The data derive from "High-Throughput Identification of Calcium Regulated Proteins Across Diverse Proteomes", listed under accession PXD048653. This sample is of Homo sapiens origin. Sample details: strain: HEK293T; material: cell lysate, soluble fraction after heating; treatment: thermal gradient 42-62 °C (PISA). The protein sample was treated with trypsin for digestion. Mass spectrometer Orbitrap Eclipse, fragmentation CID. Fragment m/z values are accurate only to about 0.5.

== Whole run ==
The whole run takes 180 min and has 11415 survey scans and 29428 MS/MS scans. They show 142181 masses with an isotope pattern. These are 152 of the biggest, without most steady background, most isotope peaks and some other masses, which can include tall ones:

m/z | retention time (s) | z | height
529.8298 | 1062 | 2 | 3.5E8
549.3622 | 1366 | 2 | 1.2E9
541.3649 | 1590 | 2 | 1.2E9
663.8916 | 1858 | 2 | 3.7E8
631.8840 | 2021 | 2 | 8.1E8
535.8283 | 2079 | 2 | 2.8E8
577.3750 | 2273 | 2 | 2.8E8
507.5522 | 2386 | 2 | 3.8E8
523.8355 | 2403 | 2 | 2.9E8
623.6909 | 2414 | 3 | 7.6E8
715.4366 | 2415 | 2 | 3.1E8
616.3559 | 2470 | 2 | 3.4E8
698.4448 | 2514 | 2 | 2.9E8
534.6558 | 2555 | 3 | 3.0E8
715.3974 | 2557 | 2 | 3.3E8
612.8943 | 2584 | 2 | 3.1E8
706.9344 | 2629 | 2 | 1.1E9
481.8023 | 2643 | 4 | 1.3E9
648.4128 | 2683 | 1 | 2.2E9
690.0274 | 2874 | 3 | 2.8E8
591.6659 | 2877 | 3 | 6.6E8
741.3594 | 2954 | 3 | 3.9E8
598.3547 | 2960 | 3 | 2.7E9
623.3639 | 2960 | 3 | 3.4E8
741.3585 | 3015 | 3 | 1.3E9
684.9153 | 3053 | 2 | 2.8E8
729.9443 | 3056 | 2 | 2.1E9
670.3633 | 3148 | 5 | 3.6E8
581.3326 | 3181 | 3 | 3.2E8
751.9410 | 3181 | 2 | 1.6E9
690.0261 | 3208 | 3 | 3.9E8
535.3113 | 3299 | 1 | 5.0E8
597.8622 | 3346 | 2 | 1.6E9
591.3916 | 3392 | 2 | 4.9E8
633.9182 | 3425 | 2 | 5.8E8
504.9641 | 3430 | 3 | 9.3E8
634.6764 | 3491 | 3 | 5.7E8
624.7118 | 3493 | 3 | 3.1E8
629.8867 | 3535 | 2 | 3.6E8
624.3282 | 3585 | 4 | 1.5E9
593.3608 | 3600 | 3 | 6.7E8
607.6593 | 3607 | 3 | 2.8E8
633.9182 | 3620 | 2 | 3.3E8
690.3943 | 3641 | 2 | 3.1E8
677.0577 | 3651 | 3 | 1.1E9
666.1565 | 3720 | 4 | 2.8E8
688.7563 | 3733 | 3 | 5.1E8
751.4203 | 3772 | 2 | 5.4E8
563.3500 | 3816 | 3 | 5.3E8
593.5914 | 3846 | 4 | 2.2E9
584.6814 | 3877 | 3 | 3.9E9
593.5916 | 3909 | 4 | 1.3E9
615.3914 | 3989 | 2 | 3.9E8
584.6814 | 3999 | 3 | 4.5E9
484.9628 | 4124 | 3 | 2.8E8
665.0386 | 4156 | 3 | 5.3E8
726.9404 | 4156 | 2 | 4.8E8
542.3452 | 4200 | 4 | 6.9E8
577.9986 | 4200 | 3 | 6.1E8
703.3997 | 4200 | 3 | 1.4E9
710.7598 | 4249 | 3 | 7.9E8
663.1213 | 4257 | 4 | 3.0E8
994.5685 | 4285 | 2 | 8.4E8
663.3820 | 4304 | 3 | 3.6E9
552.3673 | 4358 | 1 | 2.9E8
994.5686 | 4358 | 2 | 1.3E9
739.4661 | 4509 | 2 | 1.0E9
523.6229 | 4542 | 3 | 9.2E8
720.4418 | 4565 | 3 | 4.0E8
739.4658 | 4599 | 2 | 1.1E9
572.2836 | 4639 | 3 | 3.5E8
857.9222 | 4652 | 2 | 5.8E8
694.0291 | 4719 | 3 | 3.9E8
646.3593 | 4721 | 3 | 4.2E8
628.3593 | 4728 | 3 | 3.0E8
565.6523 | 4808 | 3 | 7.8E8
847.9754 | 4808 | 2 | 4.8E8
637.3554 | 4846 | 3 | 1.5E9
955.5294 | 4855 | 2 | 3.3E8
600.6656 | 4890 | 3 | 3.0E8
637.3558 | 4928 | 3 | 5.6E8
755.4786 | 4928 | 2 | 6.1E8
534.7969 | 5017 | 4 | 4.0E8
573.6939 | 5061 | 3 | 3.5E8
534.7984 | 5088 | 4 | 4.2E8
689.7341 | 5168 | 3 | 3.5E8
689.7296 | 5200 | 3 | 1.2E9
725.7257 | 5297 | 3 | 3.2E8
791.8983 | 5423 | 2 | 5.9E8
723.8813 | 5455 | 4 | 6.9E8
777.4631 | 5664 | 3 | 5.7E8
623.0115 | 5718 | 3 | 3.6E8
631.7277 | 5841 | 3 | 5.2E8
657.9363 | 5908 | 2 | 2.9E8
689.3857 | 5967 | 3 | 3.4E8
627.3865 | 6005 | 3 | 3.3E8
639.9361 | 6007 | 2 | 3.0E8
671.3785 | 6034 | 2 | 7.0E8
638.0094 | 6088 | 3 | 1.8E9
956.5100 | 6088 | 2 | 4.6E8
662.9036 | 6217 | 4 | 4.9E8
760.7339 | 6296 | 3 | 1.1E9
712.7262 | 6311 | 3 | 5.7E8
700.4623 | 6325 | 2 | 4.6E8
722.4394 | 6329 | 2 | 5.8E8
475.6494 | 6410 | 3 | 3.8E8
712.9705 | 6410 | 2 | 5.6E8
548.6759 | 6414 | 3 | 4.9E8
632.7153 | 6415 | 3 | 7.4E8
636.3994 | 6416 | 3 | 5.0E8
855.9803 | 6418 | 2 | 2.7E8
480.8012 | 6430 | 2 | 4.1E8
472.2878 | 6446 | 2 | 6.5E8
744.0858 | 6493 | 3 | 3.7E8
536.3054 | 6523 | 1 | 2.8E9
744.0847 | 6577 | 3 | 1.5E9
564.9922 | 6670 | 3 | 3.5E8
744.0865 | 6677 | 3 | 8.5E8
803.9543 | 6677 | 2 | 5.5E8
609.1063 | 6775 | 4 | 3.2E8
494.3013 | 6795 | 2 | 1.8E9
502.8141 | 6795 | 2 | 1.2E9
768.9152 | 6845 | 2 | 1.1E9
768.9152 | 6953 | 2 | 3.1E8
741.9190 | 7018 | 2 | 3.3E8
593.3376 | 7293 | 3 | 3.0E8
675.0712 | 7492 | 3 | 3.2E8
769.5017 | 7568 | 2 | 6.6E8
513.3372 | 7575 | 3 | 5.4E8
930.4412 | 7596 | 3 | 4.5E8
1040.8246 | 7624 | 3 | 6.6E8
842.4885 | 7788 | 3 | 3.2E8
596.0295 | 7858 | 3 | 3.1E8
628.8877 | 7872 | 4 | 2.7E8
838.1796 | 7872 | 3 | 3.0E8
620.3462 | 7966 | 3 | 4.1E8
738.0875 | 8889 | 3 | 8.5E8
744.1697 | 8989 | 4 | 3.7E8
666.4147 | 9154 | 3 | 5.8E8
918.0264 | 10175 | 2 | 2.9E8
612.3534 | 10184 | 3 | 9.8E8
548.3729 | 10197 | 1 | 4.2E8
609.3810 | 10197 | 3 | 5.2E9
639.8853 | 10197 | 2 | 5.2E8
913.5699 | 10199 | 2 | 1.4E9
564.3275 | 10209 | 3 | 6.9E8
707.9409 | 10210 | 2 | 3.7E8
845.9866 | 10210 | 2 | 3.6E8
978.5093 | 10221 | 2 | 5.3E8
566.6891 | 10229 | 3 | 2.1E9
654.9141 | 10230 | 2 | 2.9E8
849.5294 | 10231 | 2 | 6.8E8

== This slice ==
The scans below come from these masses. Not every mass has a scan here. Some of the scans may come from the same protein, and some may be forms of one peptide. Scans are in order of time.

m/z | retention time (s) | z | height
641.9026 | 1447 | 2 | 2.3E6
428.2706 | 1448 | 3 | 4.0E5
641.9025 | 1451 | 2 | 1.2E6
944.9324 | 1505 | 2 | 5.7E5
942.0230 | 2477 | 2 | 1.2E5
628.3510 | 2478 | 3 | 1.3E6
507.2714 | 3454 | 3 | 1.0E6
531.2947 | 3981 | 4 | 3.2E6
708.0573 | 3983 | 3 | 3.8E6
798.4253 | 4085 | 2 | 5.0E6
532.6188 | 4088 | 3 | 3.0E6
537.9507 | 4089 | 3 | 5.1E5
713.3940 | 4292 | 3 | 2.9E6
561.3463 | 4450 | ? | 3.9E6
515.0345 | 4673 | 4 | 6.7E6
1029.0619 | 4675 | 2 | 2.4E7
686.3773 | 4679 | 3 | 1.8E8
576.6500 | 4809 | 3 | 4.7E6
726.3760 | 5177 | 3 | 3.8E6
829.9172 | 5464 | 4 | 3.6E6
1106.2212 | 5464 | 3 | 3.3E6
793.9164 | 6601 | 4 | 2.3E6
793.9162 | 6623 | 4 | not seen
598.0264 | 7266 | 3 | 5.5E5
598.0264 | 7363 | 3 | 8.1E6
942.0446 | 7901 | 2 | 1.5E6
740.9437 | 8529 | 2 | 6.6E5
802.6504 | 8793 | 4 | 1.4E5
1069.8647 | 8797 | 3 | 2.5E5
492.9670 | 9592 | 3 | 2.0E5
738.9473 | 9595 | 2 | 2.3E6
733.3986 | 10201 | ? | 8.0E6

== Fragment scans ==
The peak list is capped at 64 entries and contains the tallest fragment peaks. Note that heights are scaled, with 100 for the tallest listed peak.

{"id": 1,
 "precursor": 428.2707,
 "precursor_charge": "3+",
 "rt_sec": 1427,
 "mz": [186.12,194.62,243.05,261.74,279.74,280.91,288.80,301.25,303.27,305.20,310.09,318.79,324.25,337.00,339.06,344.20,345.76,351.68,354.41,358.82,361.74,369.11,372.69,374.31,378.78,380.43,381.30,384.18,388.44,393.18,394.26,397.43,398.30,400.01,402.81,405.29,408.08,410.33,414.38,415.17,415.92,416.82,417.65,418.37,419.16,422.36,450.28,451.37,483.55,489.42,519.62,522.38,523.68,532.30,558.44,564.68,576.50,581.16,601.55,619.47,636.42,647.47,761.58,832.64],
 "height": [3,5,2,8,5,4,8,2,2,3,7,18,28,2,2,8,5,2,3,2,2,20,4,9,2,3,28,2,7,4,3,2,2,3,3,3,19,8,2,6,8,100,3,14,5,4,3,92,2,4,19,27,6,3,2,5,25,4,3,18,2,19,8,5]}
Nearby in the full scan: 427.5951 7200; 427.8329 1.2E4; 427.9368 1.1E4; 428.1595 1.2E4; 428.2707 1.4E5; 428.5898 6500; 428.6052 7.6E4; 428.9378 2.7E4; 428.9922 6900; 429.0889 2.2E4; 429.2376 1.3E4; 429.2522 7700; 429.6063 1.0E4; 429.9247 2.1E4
ID: [+304.2071]-ITGANAK[+304.2071] - 0.99
Fragment ions:
451.37: y1+ +K[+304.2071]
522.38: y2+ +A
636.42: y3+ +N
318.79: y3++
354.41: y4++ +A
418.37: b1+ +[+304.2071]-I
576.50: b3+ +TG
288.80: b3++
647.47: b4+ +A
324.25: b4++
761.58: b5+ +N
381.30: b5++
832.64: b6+ +A
416.82: b6++
619.47: y3-NH3+
558.44: b3-H2O+
408.08: b6-H2O++

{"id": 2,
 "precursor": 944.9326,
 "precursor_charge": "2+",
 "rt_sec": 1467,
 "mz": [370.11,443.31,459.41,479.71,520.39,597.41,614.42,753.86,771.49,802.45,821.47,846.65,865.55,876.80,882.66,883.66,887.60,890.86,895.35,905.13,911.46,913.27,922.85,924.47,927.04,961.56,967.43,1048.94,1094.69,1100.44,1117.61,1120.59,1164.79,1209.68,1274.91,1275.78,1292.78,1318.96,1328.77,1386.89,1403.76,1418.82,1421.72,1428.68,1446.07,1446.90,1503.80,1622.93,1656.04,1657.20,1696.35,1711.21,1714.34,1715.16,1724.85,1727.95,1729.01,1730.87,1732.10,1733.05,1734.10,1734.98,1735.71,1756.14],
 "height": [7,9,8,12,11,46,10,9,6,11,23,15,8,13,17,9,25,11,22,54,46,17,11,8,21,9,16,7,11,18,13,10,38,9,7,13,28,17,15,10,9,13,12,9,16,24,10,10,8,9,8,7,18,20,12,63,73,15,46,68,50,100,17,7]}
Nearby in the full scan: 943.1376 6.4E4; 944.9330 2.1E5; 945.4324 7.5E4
ID: [+304.2071]-YEQGTGC[+57.0215]W[+31.9898]QGPNR - 0.90
Fragment ions:
443.31: y4+
1164.79: y10+
1292.78: y11+ +Q
1421.72: y12+ +E
597.41: b2+ +[+304.2071]-YE
1318.96: b8+
1446.90: b9+ +Q
1503.80: b10+ +G
771.49: y6-H2O+
1274.91: y11-H2O+
1275.78: y11-NH3+
1403.76: y12-H2O+
865.55: b5-H2O+
1418.82: a9+

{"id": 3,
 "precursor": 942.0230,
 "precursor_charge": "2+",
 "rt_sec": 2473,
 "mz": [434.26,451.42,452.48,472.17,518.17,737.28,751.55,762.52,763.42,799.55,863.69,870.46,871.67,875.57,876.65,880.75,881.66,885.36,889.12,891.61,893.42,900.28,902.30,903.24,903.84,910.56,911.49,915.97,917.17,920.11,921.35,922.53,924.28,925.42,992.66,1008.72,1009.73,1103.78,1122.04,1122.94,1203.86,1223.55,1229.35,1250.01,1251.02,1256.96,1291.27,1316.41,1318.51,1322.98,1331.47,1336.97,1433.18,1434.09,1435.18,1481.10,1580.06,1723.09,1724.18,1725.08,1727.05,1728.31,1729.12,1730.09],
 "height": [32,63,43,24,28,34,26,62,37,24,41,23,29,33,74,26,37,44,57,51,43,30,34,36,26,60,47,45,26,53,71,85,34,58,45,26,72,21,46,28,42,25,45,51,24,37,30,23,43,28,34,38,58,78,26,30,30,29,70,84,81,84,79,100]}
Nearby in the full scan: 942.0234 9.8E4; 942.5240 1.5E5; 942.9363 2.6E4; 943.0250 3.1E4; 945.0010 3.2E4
ID: [+304.2071]-VTEQIQEANDK[+304.2071] - 0.90
Fragment ions:
451.42: y1+ +K[+304.2071]
751.55: y4+ +AND
880.75: y5+ +E
1008.72: y6+ +Q
1122.04: y7+ +I
1250.01: y8+ +Q
762.52: b4+
1203.86: b8+
1433.18: b10+ +ND
1103.78: y7-H2O+
763.42: b4+ isotope
1122.94: y7+ isotope
1251.02: y8+ isotope

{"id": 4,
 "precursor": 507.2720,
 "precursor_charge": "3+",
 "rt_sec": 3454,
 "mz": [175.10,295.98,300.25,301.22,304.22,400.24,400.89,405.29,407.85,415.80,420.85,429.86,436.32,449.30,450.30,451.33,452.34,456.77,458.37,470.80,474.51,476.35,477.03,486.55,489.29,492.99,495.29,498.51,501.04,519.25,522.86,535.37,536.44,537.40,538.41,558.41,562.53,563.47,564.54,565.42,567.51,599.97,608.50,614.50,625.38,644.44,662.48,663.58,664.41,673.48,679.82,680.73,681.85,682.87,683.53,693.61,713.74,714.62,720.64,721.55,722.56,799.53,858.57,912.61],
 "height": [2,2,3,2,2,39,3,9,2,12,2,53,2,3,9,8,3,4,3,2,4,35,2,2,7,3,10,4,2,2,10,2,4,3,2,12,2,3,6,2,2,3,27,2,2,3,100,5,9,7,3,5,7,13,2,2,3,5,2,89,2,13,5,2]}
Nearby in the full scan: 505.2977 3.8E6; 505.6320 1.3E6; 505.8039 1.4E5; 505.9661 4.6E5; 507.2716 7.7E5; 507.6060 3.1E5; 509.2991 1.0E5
ID: [+304.2071]-MTALHWATER - 0.99
Fragment ions:
405.29: y3+ +TER
476.35: y4+ +A
662.48: y5+ +W
799.53: y6+ +H
400.24: y6++
912.61: y7+ +L
436.32: b1+ +[+304.2071]-M
608.50: b3+ +TA
721.55: b4+ +L
858.57: b5+ +H
429.86: b5++
522.86: b6++ +W
558.41: b7++ +A
673.48: b9++ +TE
458.37: y4-H2O+
644.44: y5-H2O+
664.41: b9-H2O++
663.58: y5+ isotope
722.56: b4+ isotope

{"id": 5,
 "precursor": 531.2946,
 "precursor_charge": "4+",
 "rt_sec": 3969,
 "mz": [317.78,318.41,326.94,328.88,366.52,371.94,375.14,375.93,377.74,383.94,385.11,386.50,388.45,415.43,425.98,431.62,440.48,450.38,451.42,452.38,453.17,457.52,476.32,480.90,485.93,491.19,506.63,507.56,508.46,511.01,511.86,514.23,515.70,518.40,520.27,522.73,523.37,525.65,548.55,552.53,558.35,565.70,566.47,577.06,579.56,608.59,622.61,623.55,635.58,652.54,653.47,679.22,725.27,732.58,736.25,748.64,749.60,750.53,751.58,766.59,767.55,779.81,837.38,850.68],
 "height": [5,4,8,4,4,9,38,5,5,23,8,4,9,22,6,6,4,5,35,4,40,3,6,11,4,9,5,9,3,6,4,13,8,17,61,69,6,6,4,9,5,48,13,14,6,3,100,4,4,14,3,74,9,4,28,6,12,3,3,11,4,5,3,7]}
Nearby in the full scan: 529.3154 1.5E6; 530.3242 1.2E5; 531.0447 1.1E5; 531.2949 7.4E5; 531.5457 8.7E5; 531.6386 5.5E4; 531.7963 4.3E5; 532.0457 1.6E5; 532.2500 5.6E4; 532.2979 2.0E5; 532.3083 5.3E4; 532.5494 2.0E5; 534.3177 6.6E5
ID: [+304.2071]-HTLDGAAC[+57.0215]LLNSNK[+304.2071] - 0.99
Fragment ions:
451.42: y1+ +K[+304.2071]
652.54: y3+ +SN
766.59: y4+ +N
383.94: y4++
577.06: y7++ +C[+57.0215]LL
622.61: b9++
679.22: b10++ +L
736.25: b11++ +N
749.60: y4-NH3+
565.70: y2+ or b8++
452.38: y1+ isotope
653.47: y3+ isotope
750.53: y4-NH3+ isotope
767.55: y4+ isotope

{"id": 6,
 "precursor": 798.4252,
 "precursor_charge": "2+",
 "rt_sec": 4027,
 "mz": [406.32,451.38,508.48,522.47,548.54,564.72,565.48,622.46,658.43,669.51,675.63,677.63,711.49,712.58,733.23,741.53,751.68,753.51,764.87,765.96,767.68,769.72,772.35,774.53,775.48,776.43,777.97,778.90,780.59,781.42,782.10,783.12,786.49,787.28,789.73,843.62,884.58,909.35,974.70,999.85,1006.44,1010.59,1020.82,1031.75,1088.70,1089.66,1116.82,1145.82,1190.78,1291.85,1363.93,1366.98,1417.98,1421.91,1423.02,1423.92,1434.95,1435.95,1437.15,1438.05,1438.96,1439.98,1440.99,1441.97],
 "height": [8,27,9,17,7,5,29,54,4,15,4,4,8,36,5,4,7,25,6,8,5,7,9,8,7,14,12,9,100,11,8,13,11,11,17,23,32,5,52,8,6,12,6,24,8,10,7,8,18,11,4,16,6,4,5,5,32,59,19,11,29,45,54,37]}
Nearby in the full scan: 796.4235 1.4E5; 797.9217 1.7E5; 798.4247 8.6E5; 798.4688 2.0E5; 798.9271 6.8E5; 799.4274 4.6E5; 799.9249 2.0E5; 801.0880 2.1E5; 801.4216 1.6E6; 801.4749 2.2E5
ID: [+304.2071]-TTDMMFGGK[+304.2071] - 0.99
Fragment ions:
451.38: y1+ +K[+304.2071]
508.48: y2+ +G
565.48: y3+ +G
712.58: y4+ +F
843.62: y5+ +M
974.70: y6+ +M
1089.66: y7+ +D
1190.78: y8+ +T
406.32: b1+ +[+304.2071]-T
622.46: b3+ +TD
753.51: b4+ +M
884.58: b5+ +M
1031.75: b6+ +F
1088.70: b7+ +G
548.54: y3-NH3+
789.73: p-H2O++

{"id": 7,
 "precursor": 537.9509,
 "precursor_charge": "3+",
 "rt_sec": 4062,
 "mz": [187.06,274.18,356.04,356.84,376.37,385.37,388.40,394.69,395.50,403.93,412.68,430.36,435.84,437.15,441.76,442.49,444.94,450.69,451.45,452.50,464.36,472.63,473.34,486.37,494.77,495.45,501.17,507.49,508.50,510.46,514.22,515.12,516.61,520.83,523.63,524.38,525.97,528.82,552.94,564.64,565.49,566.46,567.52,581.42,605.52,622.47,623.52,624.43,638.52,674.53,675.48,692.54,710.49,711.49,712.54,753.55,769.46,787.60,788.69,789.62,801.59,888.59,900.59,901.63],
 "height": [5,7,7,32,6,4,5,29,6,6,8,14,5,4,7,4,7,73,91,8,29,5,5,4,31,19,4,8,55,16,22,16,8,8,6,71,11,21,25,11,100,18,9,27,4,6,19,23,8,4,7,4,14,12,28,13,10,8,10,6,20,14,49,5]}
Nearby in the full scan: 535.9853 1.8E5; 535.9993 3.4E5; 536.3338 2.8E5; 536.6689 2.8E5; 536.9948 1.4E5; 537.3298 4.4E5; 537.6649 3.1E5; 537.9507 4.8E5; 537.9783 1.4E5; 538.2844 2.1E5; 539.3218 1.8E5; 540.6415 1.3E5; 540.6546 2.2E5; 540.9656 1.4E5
Against scan 6, the neutral mass is about 16.00 Da heavier. Shared peaks include that scan's b3+, b4+, y1+, y2+, y3+ and y4+. Shifted by that mass: that scan's b5+ to 900.59.
ID: [+304.2071]-TTDMM[+15.9949]FGGK[+304.2071] - 0.55; or [+304.2071]-TTDM[+15.9949]MFGGK[+304.2071] - 0.40
The doubt is over which residue is modified.
Fragment ions, taking the likeliest candidate:
451.45: y1+ +K[+304.2071]
508.50: y2+ +G
565.49: y3+ +G
712.54: y4+ +F
356.84: y4++
430.36: y5++ +M[+15.9949]
507.49: b2+ +[+304.2071]-TT
622.47: b3+ +D
753.55: b4+ +M
900.59: b5+ +M[+15.9949]
450.69: b5++
524.38: b6++ +F
552.94: b7++ +G
581.42: b8++ +G
452.50: y1+ isotope
566.46: y3+ isotope
901.63: b5+ isotope

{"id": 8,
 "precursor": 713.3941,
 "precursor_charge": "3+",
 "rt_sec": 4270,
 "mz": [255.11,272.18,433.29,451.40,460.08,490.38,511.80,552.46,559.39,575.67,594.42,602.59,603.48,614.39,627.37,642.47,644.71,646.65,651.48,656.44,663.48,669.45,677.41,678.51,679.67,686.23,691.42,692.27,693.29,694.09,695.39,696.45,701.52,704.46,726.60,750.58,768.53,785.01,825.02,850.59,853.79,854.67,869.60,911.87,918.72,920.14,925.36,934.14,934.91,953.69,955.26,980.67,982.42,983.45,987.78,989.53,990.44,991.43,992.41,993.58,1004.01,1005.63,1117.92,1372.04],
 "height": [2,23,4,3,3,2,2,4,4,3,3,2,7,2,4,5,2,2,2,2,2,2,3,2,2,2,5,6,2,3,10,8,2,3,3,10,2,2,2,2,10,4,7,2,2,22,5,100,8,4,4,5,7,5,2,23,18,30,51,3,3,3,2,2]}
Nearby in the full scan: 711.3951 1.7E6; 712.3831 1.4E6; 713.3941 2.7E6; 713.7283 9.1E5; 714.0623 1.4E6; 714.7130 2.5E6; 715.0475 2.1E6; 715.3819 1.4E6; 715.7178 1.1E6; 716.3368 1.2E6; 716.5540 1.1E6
ID: [+304.2071]-QGIFPASYVQVSREPR - 0.99
Fragment ions:
272.18: y2+ +PR
768.53: y13++
825.02: y14++ +I
853.79: y15++ +G
433.29: b1+ +[+304.2071]-Q
490.38: b2+ +G
603.48: b3+ +I
750.58: b4+ +F
1005.63: b7+ +PAS
869.60: b13++
934.14: b14++ +E
627.37: y5-NH3+

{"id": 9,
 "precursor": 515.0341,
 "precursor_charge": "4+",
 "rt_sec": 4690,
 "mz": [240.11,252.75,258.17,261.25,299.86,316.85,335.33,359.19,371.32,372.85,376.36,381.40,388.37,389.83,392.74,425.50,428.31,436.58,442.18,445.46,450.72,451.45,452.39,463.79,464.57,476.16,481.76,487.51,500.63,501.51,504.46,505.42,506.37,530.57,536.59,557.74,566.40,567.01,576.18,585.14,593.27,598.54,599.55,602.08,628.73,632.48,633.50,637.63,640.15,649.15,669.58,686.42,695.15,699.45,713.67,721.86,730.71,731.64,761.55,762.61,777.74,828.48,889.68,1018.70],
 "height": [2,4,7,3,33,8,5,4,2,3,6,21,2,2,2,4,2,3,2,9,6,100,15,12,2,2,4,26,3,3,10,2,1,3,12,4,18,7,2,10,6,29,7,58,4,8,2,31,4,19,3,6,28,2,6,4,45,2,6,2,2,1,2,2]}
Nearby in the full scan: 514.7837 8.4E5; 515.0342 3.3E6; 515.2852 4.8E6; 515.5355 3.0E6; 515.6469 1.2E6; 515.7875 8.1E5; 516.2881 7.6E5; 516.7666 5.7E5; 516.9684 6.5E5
ID: [+304.2071]-AQQEQELAADAFK[+304.2071] - 0.99
Fragment ions:
451.45: y1+ +K[+304.2071]
598.54: y2+ +F
299.86: y2++
669.58: y3+ +A
463.79: y6++ +AAD
585.14: y8++ +EL
649.15: y9++ +Q
713.67: y10++ +E
777.74: y11++ +Q
376.36: b1+ +[+304.2071]-A
504.46: b2+ +Q
632.48: b3+ +Q
761.55: b4+ +E
381.40: b4++
445.46: b5++ +Q
1018.70: b6+ +E
566.40: b7++ +L
602.08: b8++ +A
637.63: b9++ +A
695.15: b10++ +D
730.71: b11++ +A
487.51: b2-NH3+
452.39: y1+ isotope
505.42: b2+ isotope
599.55: y2+ isotope
633.50: b3+ isotope
762.61: b4+ isotope

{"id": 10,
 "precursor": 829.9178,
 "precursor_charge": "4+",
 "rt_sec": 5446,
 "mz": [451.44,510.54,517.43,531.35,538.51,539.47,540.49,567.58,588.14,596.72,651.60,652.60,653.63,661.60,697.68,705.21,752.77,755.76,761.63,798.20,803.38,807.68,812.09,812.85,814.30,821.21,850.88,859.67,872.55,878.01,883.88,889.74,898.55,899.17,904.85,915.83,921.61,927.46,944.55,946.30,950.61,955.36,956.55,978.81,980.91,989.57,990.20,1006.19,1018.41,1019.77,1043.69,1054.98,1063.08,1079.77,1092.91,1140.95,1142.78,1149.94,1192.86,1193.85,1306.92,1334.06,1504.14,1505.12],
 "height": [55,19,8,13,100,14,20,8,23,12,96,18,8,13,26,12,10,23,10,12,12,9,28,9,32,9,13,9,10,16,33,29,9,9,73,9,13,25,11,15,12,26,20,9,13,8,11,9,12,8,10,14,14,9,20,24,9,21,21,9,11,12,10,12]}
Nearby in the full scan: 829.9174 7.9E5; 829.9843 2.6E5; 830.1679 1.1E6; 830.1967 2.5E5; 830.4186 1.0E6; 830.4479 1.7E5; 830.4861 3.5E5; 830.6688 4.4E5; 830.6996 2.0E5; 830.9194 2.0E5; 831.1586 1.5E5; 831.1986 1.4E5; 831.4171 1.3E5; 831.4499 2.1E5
ID: [+304.2071]-VDSEENTLNSQTNATSGMNPDGVLSK[+304.2071] - 0.99
Fragment ions:
451.44: y1+ +K[+304.2071]
538.51: y2+ +S
651.60: y3+ +L
807.68: y5+ +GV
1019.77: y7+ +PD
510.54: y7++
567.58: y8++ +N
661.60: y10++ +GM
705.21: y11++ +S
755.76: y12++ +T
898.55: y15++ +TNA
1006.19: y17++ +SQ
1063.08: y18++ +N
1079.77: b7+
1192.86: b8+ +L
1306.92: b9+ +N
904.85: b14++
955.36: b15++ +T
1092.91: b18++ +SGM
1149.94: b19++ +N
1334.06: b23++
946.30: b15-H2O++
539.47: y2+ isotope
652.60: y3+ isotope
1193.85: b8+ isotope

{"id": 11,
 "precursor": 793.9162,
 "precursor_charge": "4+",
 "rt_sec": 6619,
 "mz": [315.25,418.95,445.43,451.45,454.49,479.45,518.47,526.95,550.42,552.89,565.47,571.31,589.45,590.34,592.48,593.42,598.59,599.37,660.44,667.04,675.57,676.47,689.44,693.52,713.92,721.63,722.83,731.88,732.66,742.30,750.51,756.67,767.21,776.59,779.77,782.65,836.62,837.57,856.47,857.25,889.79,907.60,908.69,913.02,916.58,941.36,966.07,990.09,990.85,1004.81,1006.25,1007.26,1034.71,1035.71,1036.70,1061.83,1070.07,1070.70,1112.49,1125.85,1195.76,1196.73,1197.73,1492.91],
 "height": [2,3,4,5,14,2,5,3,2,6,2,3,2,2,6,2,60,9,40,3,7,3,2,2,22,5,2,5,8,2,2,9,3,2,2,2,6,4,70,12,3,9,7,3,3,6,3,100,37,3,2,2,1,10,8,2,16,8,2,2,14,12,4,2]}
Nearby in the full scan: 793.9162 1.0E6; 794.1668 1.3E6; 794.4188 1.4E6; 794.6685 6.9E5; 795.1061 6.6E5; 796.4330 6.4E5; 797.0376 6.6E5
ID: [+304.2071]-SSIEDAQC[+57.0215]PGLPDLIEENHVVNK[+304.2071] - 0.99
Fragment ions:
565.47: y2+ +NK[+304.2071]
941.36: y14++
660.44: y15+++ +P
479.45: b2+ +[+304.2071]-SS
592.48: b3+ +I
721.63: b4+ +E
836.62: b5+ +D
907.60: b6+ +A
454.49: b6++
1035.71: b7+ +Q
1195.76: b8+ +C[+57.0215]
598.59: b8++
593.42: b3+ isotope
722.83: b4+ isotope
837.57: b5+ isotope
1036.70: b7+ isotope
1196.73: b8+ isotope

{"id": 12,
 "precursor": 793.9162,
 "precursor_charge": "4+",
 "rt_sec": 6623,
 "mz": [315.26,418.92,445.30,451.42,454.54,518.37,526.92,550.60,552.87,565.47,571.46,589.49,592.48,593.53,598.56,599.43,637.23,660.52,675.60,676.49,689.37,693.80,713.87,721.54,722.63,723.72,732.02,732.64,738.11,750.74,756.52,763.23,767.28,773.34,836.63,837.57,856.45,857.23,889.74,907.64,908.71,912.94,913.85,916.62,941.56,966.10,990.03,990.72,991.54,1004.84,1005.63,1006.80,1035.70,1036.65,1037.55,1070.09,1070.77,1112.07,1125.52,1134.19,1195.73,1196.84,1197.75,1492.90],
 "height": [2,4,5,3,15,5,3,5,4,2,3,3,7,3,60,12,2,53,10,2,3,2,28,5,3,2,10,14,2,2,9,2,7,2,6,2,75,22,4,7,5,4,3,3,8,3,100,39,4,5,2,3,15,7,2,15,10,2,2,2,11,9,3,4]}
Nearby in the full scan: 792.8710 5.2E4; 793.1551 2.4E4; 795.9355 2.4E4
The same precursor as scan 11 and at about the same time. Shared peaks include scan 11's b5+, b6+, b6++, b7+, b8+, b8++, y2+ and y15+++.
ID: [+304.2071]-SSIEDAQC[+57.0215]PGLPDLIEENHVVNK[+304.2071] - 0.99
Fragment ions:
565.47: y2+ +NK[+304.2071]
856.45: y12++
912.94: y13++ +L
990.03: y15++ +PG
660.52: y15+++
713.87: y16+++ +C[+57.0215]
756.52: y17+++ +Q
592.48: b3+ +[+304.2071]-SSI
721.54: b4+ +E
836.63: b5+ +D
907.64: b6+ +A
454.54: b6++
1035.70: b7+ +Q
1195.73: b8+ +C[+57.0215]
598.56: b8++
675.60: b10++ +PG
732.02: b11++ +L
1006.80: b16-H2O++
593.53: b3+ isotope
837.57: b5+ isotope
1036.65: b7+ isotope
1196.84: b8+ isotope

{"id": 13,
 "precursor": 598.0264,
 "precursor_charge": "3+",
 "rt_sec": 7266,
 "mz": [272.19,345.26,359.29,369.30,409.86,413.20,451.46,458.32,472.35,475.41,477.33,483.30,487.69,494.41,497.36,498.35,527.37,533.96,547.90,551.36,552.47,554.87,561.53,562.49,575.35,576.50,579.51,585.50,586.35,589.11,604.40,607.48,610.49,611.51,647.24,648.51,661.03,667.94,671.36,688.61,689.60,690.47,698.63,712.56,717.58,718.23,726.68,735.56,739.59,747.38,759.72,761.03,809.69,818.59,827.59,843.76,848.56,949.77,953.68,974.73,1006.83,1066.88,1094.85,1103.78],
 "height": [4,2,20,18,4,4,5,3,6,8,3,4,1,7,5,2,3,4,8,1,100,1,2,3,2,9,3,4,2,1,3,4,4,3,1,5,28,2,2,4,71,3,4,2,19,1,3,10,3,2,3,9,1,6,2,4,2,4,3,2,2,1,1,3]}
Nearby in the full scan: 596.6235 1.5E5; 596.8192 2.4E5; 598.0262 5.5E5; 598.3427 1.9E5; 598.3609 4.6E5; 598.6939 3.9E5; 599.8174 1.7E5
ID: [+304.2071]-SALLPGPLELQPPR - 0.99
Fragment ions:
369.30: y3+ +PPR
497.36: y4+ +Q
610.49: y5+ +L
739.59: y6+ +E
949.77: y8+ +PL
475.41: y8++
1103.78: y10+ +PG
552.47: y10++
576.50: b3+ +[+304.2071]-SAL
689.60: b4+ +L
843.76: b6+ +PG
648.51: b10++
712.56: b11++ +Q
761.03: b12++ +P
498.35: y4+ isotope
690.47: b4+ isotope

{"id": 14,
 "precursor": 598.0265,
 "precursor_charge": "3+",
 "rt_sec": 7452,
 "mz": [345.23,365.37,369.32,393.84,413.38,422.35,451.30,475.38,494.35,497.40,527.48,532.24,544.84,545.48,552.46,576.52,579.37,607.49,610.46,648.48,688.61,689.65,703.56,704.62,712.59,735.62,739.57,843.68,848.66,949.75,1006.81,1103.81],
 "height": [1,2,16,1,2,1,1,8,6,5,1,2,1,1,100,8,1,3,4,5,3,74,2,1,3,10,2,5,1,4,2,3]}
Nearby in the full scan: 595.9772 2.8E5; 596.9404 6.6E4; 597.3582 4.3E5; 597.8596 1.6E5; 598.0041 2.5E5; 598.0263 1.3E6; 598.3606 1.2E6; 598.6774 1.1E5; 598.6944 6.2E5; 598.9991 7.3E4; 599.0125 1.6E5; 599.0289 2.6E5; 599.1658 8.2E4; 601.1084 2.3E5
Same precursor as scan 13, but 3 min later. The peaks in common include that scan's y3+, y4+, y5+, y6+, y8+, y8++, y10+ and y10++.
ID: [+304.2071]-SALLPGPLELQPPR - 0.99
Fragment ions:
369.32: y3+ +PPR
497.40: y4+ +Q
610.46: y5+ +L
739.57: y6+ +E
949.75: y8+ +PL
475.38: y8++
1103.81: y10+ +PG
552.46: y10++
576.52: b3+ +[+304.2071]-SAL
689.65: b4+ +L
843.68: b6+ +PG
648.48: b10++
712.59: b11++ +Q

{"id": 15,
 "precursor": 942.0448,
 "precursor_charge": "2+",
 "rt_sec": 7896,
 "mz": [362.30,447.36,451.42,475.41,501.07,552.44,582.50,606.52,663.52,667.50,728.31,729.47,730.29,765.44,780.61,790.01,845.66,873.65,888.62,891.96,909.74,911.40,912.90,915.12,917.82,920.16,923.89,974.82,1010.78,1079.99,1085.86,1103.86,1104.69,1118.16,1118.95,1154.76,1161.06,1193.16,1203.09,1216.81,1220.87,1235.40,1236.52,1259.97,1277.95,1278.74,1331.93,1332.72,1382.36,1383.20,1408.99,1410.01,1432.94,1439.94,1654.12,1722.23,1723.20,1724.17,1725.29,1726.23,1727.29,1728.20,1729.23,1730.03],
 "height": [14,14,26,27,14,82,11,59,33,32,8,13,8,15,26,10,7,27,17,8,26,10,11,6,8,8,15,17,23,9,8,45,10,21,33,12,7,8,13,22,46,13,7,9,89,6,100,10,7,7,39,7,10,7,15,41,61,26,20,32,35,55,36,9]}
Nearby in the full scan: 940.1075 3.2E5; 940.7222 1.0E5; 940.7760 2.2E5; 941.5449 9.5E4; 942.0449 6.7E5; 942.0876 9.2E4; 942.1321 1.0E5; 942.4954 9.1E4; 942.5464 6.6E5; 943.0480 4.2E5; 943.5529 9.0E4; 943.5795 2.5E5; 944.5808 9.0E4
ID: [+304.2071]-GLMGPLTELDTK[+304.2071] - 0.99
Fragment ions:
451.42: y1+ +K[+304.2071]
552.44: y2+ +T
667.50: y3+ +D
780.61: y4+ +L
909.74: y5+ +E
1010.78: y6+ +T
1220.87: y8+ +PL
1277.95: y9+ +G
1408.99: y10+ +M
362.30: b1+ +[+304.2071]-G
475.41: b2+ +L
606.52: b3+ +M
663.52: b4+ +G
873.65: b6+ +PL
974.82: b7+ +T
1103.86: b8+ +E
1216.81: b9+ +L
1331.93: b10+ +D
1432.94: b11+ +T
447.36: a2+
845.66: a6+
1104.69: b8+ isotope
1410.01: y10+ isotope

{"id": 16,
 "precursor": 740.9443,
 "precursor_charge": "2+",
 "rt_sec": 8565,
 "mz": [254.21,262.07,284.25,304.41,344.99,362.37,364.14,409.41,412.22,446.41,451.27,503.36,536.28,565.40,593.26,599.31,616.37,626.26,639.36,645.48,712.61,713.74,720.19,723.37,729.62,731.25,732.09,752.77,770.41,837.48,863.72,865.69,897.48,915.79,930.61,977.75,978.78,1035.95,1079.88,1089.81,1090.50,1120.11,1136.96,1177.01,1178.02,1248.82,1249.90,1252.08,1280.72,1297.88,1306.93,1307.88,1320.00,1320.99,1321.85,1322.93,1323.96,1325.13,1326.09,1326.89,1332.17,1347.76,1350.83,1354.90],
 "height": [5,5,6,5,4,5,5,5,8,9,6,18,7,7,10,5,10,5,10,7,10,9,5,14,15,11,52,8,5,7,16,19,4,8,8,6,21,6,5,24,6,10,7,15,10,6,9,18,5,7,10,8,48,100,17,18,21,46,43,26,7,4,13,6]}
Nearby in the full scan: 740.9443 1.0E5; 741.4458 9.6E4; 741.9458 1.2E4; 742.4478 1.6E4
ID: [+304.2071]-SW[+3.9949]GLILGTLGR - 0.90
Fragment ions:
446.41: y4+
503.36: y5+ +G
616.37: y6+ +L
729.62: y7+ +I
1089.81: y10+ +W[+3.9949]GL
639.36: b3+ +[+304.2071]-SW[+3.9949]G
865.69: b5+ +LI
978.78: b6+ +L
1249.90: b9+ +GTL
1306.93: b10+ +G
712.61: y7-NH3+
565.40: b2-NH3+
732.09: p-H2O++
1307.88: b10+ isotope

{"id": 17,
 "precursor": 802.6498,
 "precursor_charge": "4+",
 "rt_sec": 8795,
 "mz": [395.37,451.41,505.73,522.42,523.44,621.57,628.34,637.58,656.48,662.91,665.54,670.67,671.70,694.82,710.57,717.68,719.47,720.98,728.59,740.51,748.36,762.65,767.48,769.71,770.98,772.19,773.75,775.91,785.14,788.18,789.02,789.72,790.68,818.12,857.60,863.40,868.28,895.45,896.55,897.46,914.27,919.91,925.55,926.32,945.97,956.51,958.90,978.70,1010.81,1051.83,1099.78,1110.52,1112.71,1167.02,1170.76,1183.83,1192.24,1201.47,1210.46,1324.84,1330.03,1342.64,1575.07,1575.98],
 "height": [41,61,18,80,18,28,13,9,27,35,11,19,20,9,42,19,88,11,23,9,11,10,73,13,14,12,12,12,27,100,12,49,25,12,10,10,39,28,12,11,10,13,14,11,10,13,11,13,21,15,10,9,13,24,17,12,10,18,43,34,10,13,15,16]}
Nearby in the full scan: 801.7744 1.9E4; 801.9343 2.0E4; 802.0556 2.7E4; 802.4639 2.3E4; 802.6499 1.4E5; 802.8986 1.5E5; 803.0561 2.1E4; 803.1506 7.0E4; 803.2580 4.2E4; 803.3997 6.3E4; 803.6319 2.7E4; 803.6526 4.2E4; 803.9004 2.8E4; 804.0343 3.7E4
ID: [+304.2071]-GFWSDIC[+57.0215]STDTPC[+57.0215]QMQLSPAVAK[+304.2071] - 0.90
Fragment ions:
451.41: y1+ +K[+304.2071]
522.42: y2+ +A
621.57: y3+ +V
789.72: y5+ +PA
395.37: y5++
868.28: y13++
925.55: y14++ +D
1170.76: b7+
788.18: b11++
1167.02: b17++
1210.46: b18++ +S
1010.81: b6+ or y16-H2O++
1099.78: y17++ or y8-H2O+
523.44: y2+ isotope
790.68: y5+ isotope

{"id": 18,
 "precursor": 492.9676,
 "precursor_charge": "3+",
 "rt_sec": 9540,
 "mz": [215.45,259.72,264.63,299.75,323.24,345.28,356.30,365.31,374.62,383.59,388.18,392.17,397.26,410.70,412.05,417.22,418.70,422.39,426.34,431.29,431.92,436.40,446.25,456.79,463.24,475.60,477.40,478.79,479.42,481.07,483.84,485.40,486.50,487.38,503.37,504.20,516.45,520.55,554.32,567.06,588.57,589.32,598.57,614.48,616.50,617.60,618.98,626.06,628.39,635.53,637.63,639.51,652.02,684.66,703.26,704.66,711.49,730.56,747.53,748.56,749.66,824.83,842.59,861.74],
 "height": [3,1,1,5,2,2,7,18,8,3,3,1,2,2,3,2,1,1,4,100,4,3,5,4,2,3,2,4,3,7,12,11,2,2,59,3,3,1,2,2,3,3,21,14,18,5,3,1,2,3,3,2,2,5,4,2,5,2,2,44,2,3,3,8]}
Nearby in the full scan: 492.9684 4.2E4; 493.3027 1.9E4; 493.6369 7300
Compared with scan 16, this peptide measures about 3.99 Da lighter. Shared peaks include that scan's y5+ and y6+. Moved by the same mass: scan 16's b3+ to 635.53, b5+ to 861.74.
ID: [+304.2071]-SWGLILGTLGR - 0.99
Fragment ions:
503.37: y5+
616.50: y6+ +L
365.31: y7++ +I
842.59: y8+ +L
635.53: b3+ +[+304.2071]-SWG
748.56: b4+ +L
861.74: b5+ +I
431.29: b5++
516.45: b7++ +LG
485.40: y5-H2O+
614.48: b9-H2O++
486.50: y5-H2O+ isotope
504.20: y5+ isotope
617.60: y6+ isotope
749.66: b4+ isotope

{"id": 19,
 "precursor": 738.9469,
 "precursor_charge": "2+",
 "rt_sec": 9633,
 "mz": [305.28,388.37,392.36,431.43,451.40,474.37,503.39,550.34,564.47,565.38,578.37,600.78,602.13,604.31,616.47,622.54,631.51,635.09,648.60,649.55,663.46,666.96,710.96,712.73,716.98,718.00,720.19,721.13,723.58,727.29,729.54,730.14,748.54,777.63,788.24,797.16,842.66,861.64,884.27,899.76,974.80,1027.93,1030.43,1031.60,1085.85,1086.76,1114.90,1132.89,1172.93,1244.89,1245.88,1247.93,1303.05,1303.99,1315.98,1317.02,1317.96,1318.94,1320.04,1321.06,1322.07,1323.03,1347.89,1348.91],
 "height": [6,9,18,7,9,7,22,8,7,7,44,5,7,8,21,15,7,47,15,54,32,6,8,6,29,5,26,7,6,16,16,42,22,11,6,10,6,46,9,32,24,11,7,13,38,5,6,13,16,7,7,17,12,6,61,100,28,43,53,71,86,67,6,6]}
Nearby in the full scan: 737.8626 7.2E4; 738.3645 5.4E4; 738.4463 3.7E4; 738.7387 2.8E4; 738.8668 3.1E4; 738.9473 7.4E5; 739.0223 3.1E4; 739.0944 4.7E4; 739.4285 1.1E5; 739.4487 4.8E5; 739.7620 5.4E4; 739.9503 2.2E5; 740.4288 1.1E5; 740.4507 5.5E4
The same neutral mass as scan 18, at another charge, but 2 min later. The peaks in common include scan 18's b4+, b5+, y5+, y6+ and y8+.
ID: [+304.2071]-SWGLILGTLGR - 0.99
Fragment ions:
503.39: y5+
616.47: y6+ +L
729.54: y7+ +I
842.66: y8+ +L
899.76: y9+ +G
1085.85: y10+ +W
392.36: b1+ +[+304.2071]-S
578.37: b2+ +W
748.54: b4+ +GL
861.64: b5+ +I
974.80: b6+ +L
1031.60: b7+ +G
1132.89: b8+ +T
1245.88: b9+ +L
1114.90: b8-H2O+
550.34: a2+
730.14: p-H2O++
1086.76: y10+ isotope

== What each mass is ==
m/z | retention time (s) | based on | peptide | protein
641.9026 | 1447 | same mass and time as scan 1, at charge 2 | [+304.2071]-ITGANAK[+304.2071] | EHD1 (or a close relative)
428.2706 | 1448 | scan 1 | [+304.2071]-ITGANAK[+304.2071] | EHD1 (or a close relative)
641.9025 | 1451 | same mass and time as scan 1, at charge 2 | [+304.2071]-ITGANAK[+304.2071] | EHD1 (or a close relative)
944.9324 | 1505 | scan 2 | [+304.2071]-YEQGTGC[+57.0215]W[+31.9898]QGPNR | PRKCSH
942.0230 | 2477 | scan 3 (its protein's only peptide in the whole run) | [+304.2071]-VTEQIQEANDK[+304.2071] | CPAP (rests on one peptide)
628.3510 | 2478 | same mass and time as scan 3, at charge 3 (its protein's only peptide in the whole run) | [+304.2071]-VTEQIQEANDK[+304.2071] | CPAP (rests on one peptide)
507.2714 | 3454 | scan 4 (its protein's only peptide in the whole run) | [+304.2071]-MTALHWATER | GABPB2 (rests on one peptide)
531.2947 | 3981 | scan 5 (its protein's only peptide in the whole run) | [+304.2071]-HTLDGAAC[+57.0215]LLNSNK[+304.2071] | MOB4 (rests on one peptide)
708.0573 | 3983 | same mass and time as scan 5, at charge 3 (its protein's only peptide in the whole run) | [+304.2071]-HTLDGAAC[+57.0215]LLNSNK[+304.2071] | MOB4 (rests on one peptide)
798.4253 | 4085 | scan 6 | [+304.2071]-TTDMMFGGK[+304.2071] | AHCYL2
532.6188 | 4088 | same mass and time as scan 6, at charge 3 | [+304.2071]-TTDMMFGGK[+304.2071] | AHCYL2
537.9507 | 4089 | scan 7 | [+304.2071]-TTDMM[+15.9949]FGGK[+304.2071] (site uncertain) | AHCYL2
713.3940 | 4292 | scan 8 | [+304.2071]-QGIFPASYVQVSREPR | SORBS3
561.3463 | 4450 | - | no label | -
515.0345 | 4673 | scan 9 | [+304.2071]-AQQEQELAADAFK[+304.2071] | PRKCSH
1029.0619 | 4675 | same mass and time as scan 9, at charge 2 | [+304.2071]-AQQEQELAADAFK[+304.2071] | PRKCSH
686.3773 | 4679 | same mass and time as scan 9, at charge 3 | [+304.2071]-AQQEQELAADAFK[+304.2071] | PRKCSH
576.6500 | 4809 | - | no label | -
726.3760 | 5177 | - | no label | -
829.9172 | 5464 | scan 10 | [+304.2071]-VDSEENTLNSQTNATSGMNPDGVLSK[+304.2071] | DLGAP5
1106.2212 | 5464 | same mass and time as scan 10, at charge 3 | [+304.2071]-VDSEENTLNSQTNATSGMNPDGVLSK[+304.2071] | DLGAP5
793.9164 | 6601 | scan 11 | [+304.2071]-SSIEDAQC[+57.0215]PGLPDLIEENHVVNK[+304.2071] | DLGAP5
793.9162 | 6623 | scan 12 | [+304.2071]-SSIEDAQC[+57.0215]PGLPDLIEENHVVNK[+304.2071] | DLGAP5
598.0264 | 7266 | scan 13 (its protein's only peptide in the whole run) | [+304.2071]-SALLPGPLELQPPR | INPPL1 (rests on one peptide)
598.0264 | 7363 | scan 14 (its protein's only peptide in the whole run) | [+304.2071]-SALLPGPLELQPPR | INPPL1 (rests on one peptide)
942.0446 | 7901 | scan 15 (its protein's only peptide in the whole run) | [+304.2071]-GLMGPLTELDTK[+304.2071] | TADA3 (rests on one peptide)
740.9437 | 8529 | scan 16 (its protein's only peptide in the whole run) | [+304.2071]-SW[+3.9949]GLILGTLGR | DPH1 (rests on one peptide)
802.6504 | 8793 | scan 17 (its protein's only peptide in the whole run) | [+304.2071]-GFWSDIC[+57.0215]STDTPC[+57.0215]QMQLSPAVAK[+304.2071] | BACH1 (rests on one peptide)
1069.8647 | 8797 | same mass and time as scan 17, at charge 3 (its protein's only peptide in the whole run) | [+304.2071]-GFWSDIC[+57.0215]STDTPC[+57.0215]QMQLSPAVAK[+304.2071] | BACH1 (rests on one peptide)
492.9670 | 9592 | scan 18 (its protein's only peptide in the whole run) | [+304.2071]-SWGLILGTLGR | DPH1 (rests on one peptide)
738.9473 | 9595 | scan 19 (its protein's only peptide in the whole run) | [+304.2071]-SWGLILGTLGR | DPH1 (rests on one peptide)
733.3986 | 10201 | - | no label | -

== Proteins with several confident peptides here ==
- Scans 2 and 9: 2 peptides of Glucosidase 2 subunit beta (PRKCSH, P14314). These scans cover residues 207-219 and 465-477 of its 528 residues.
- Scans 10, 11 and 12: 2 peptides of Disks large-associated protein 5 (DLGAP5, Q15398). These scans cover residues 264-289 and 689-711 of its 846 residues.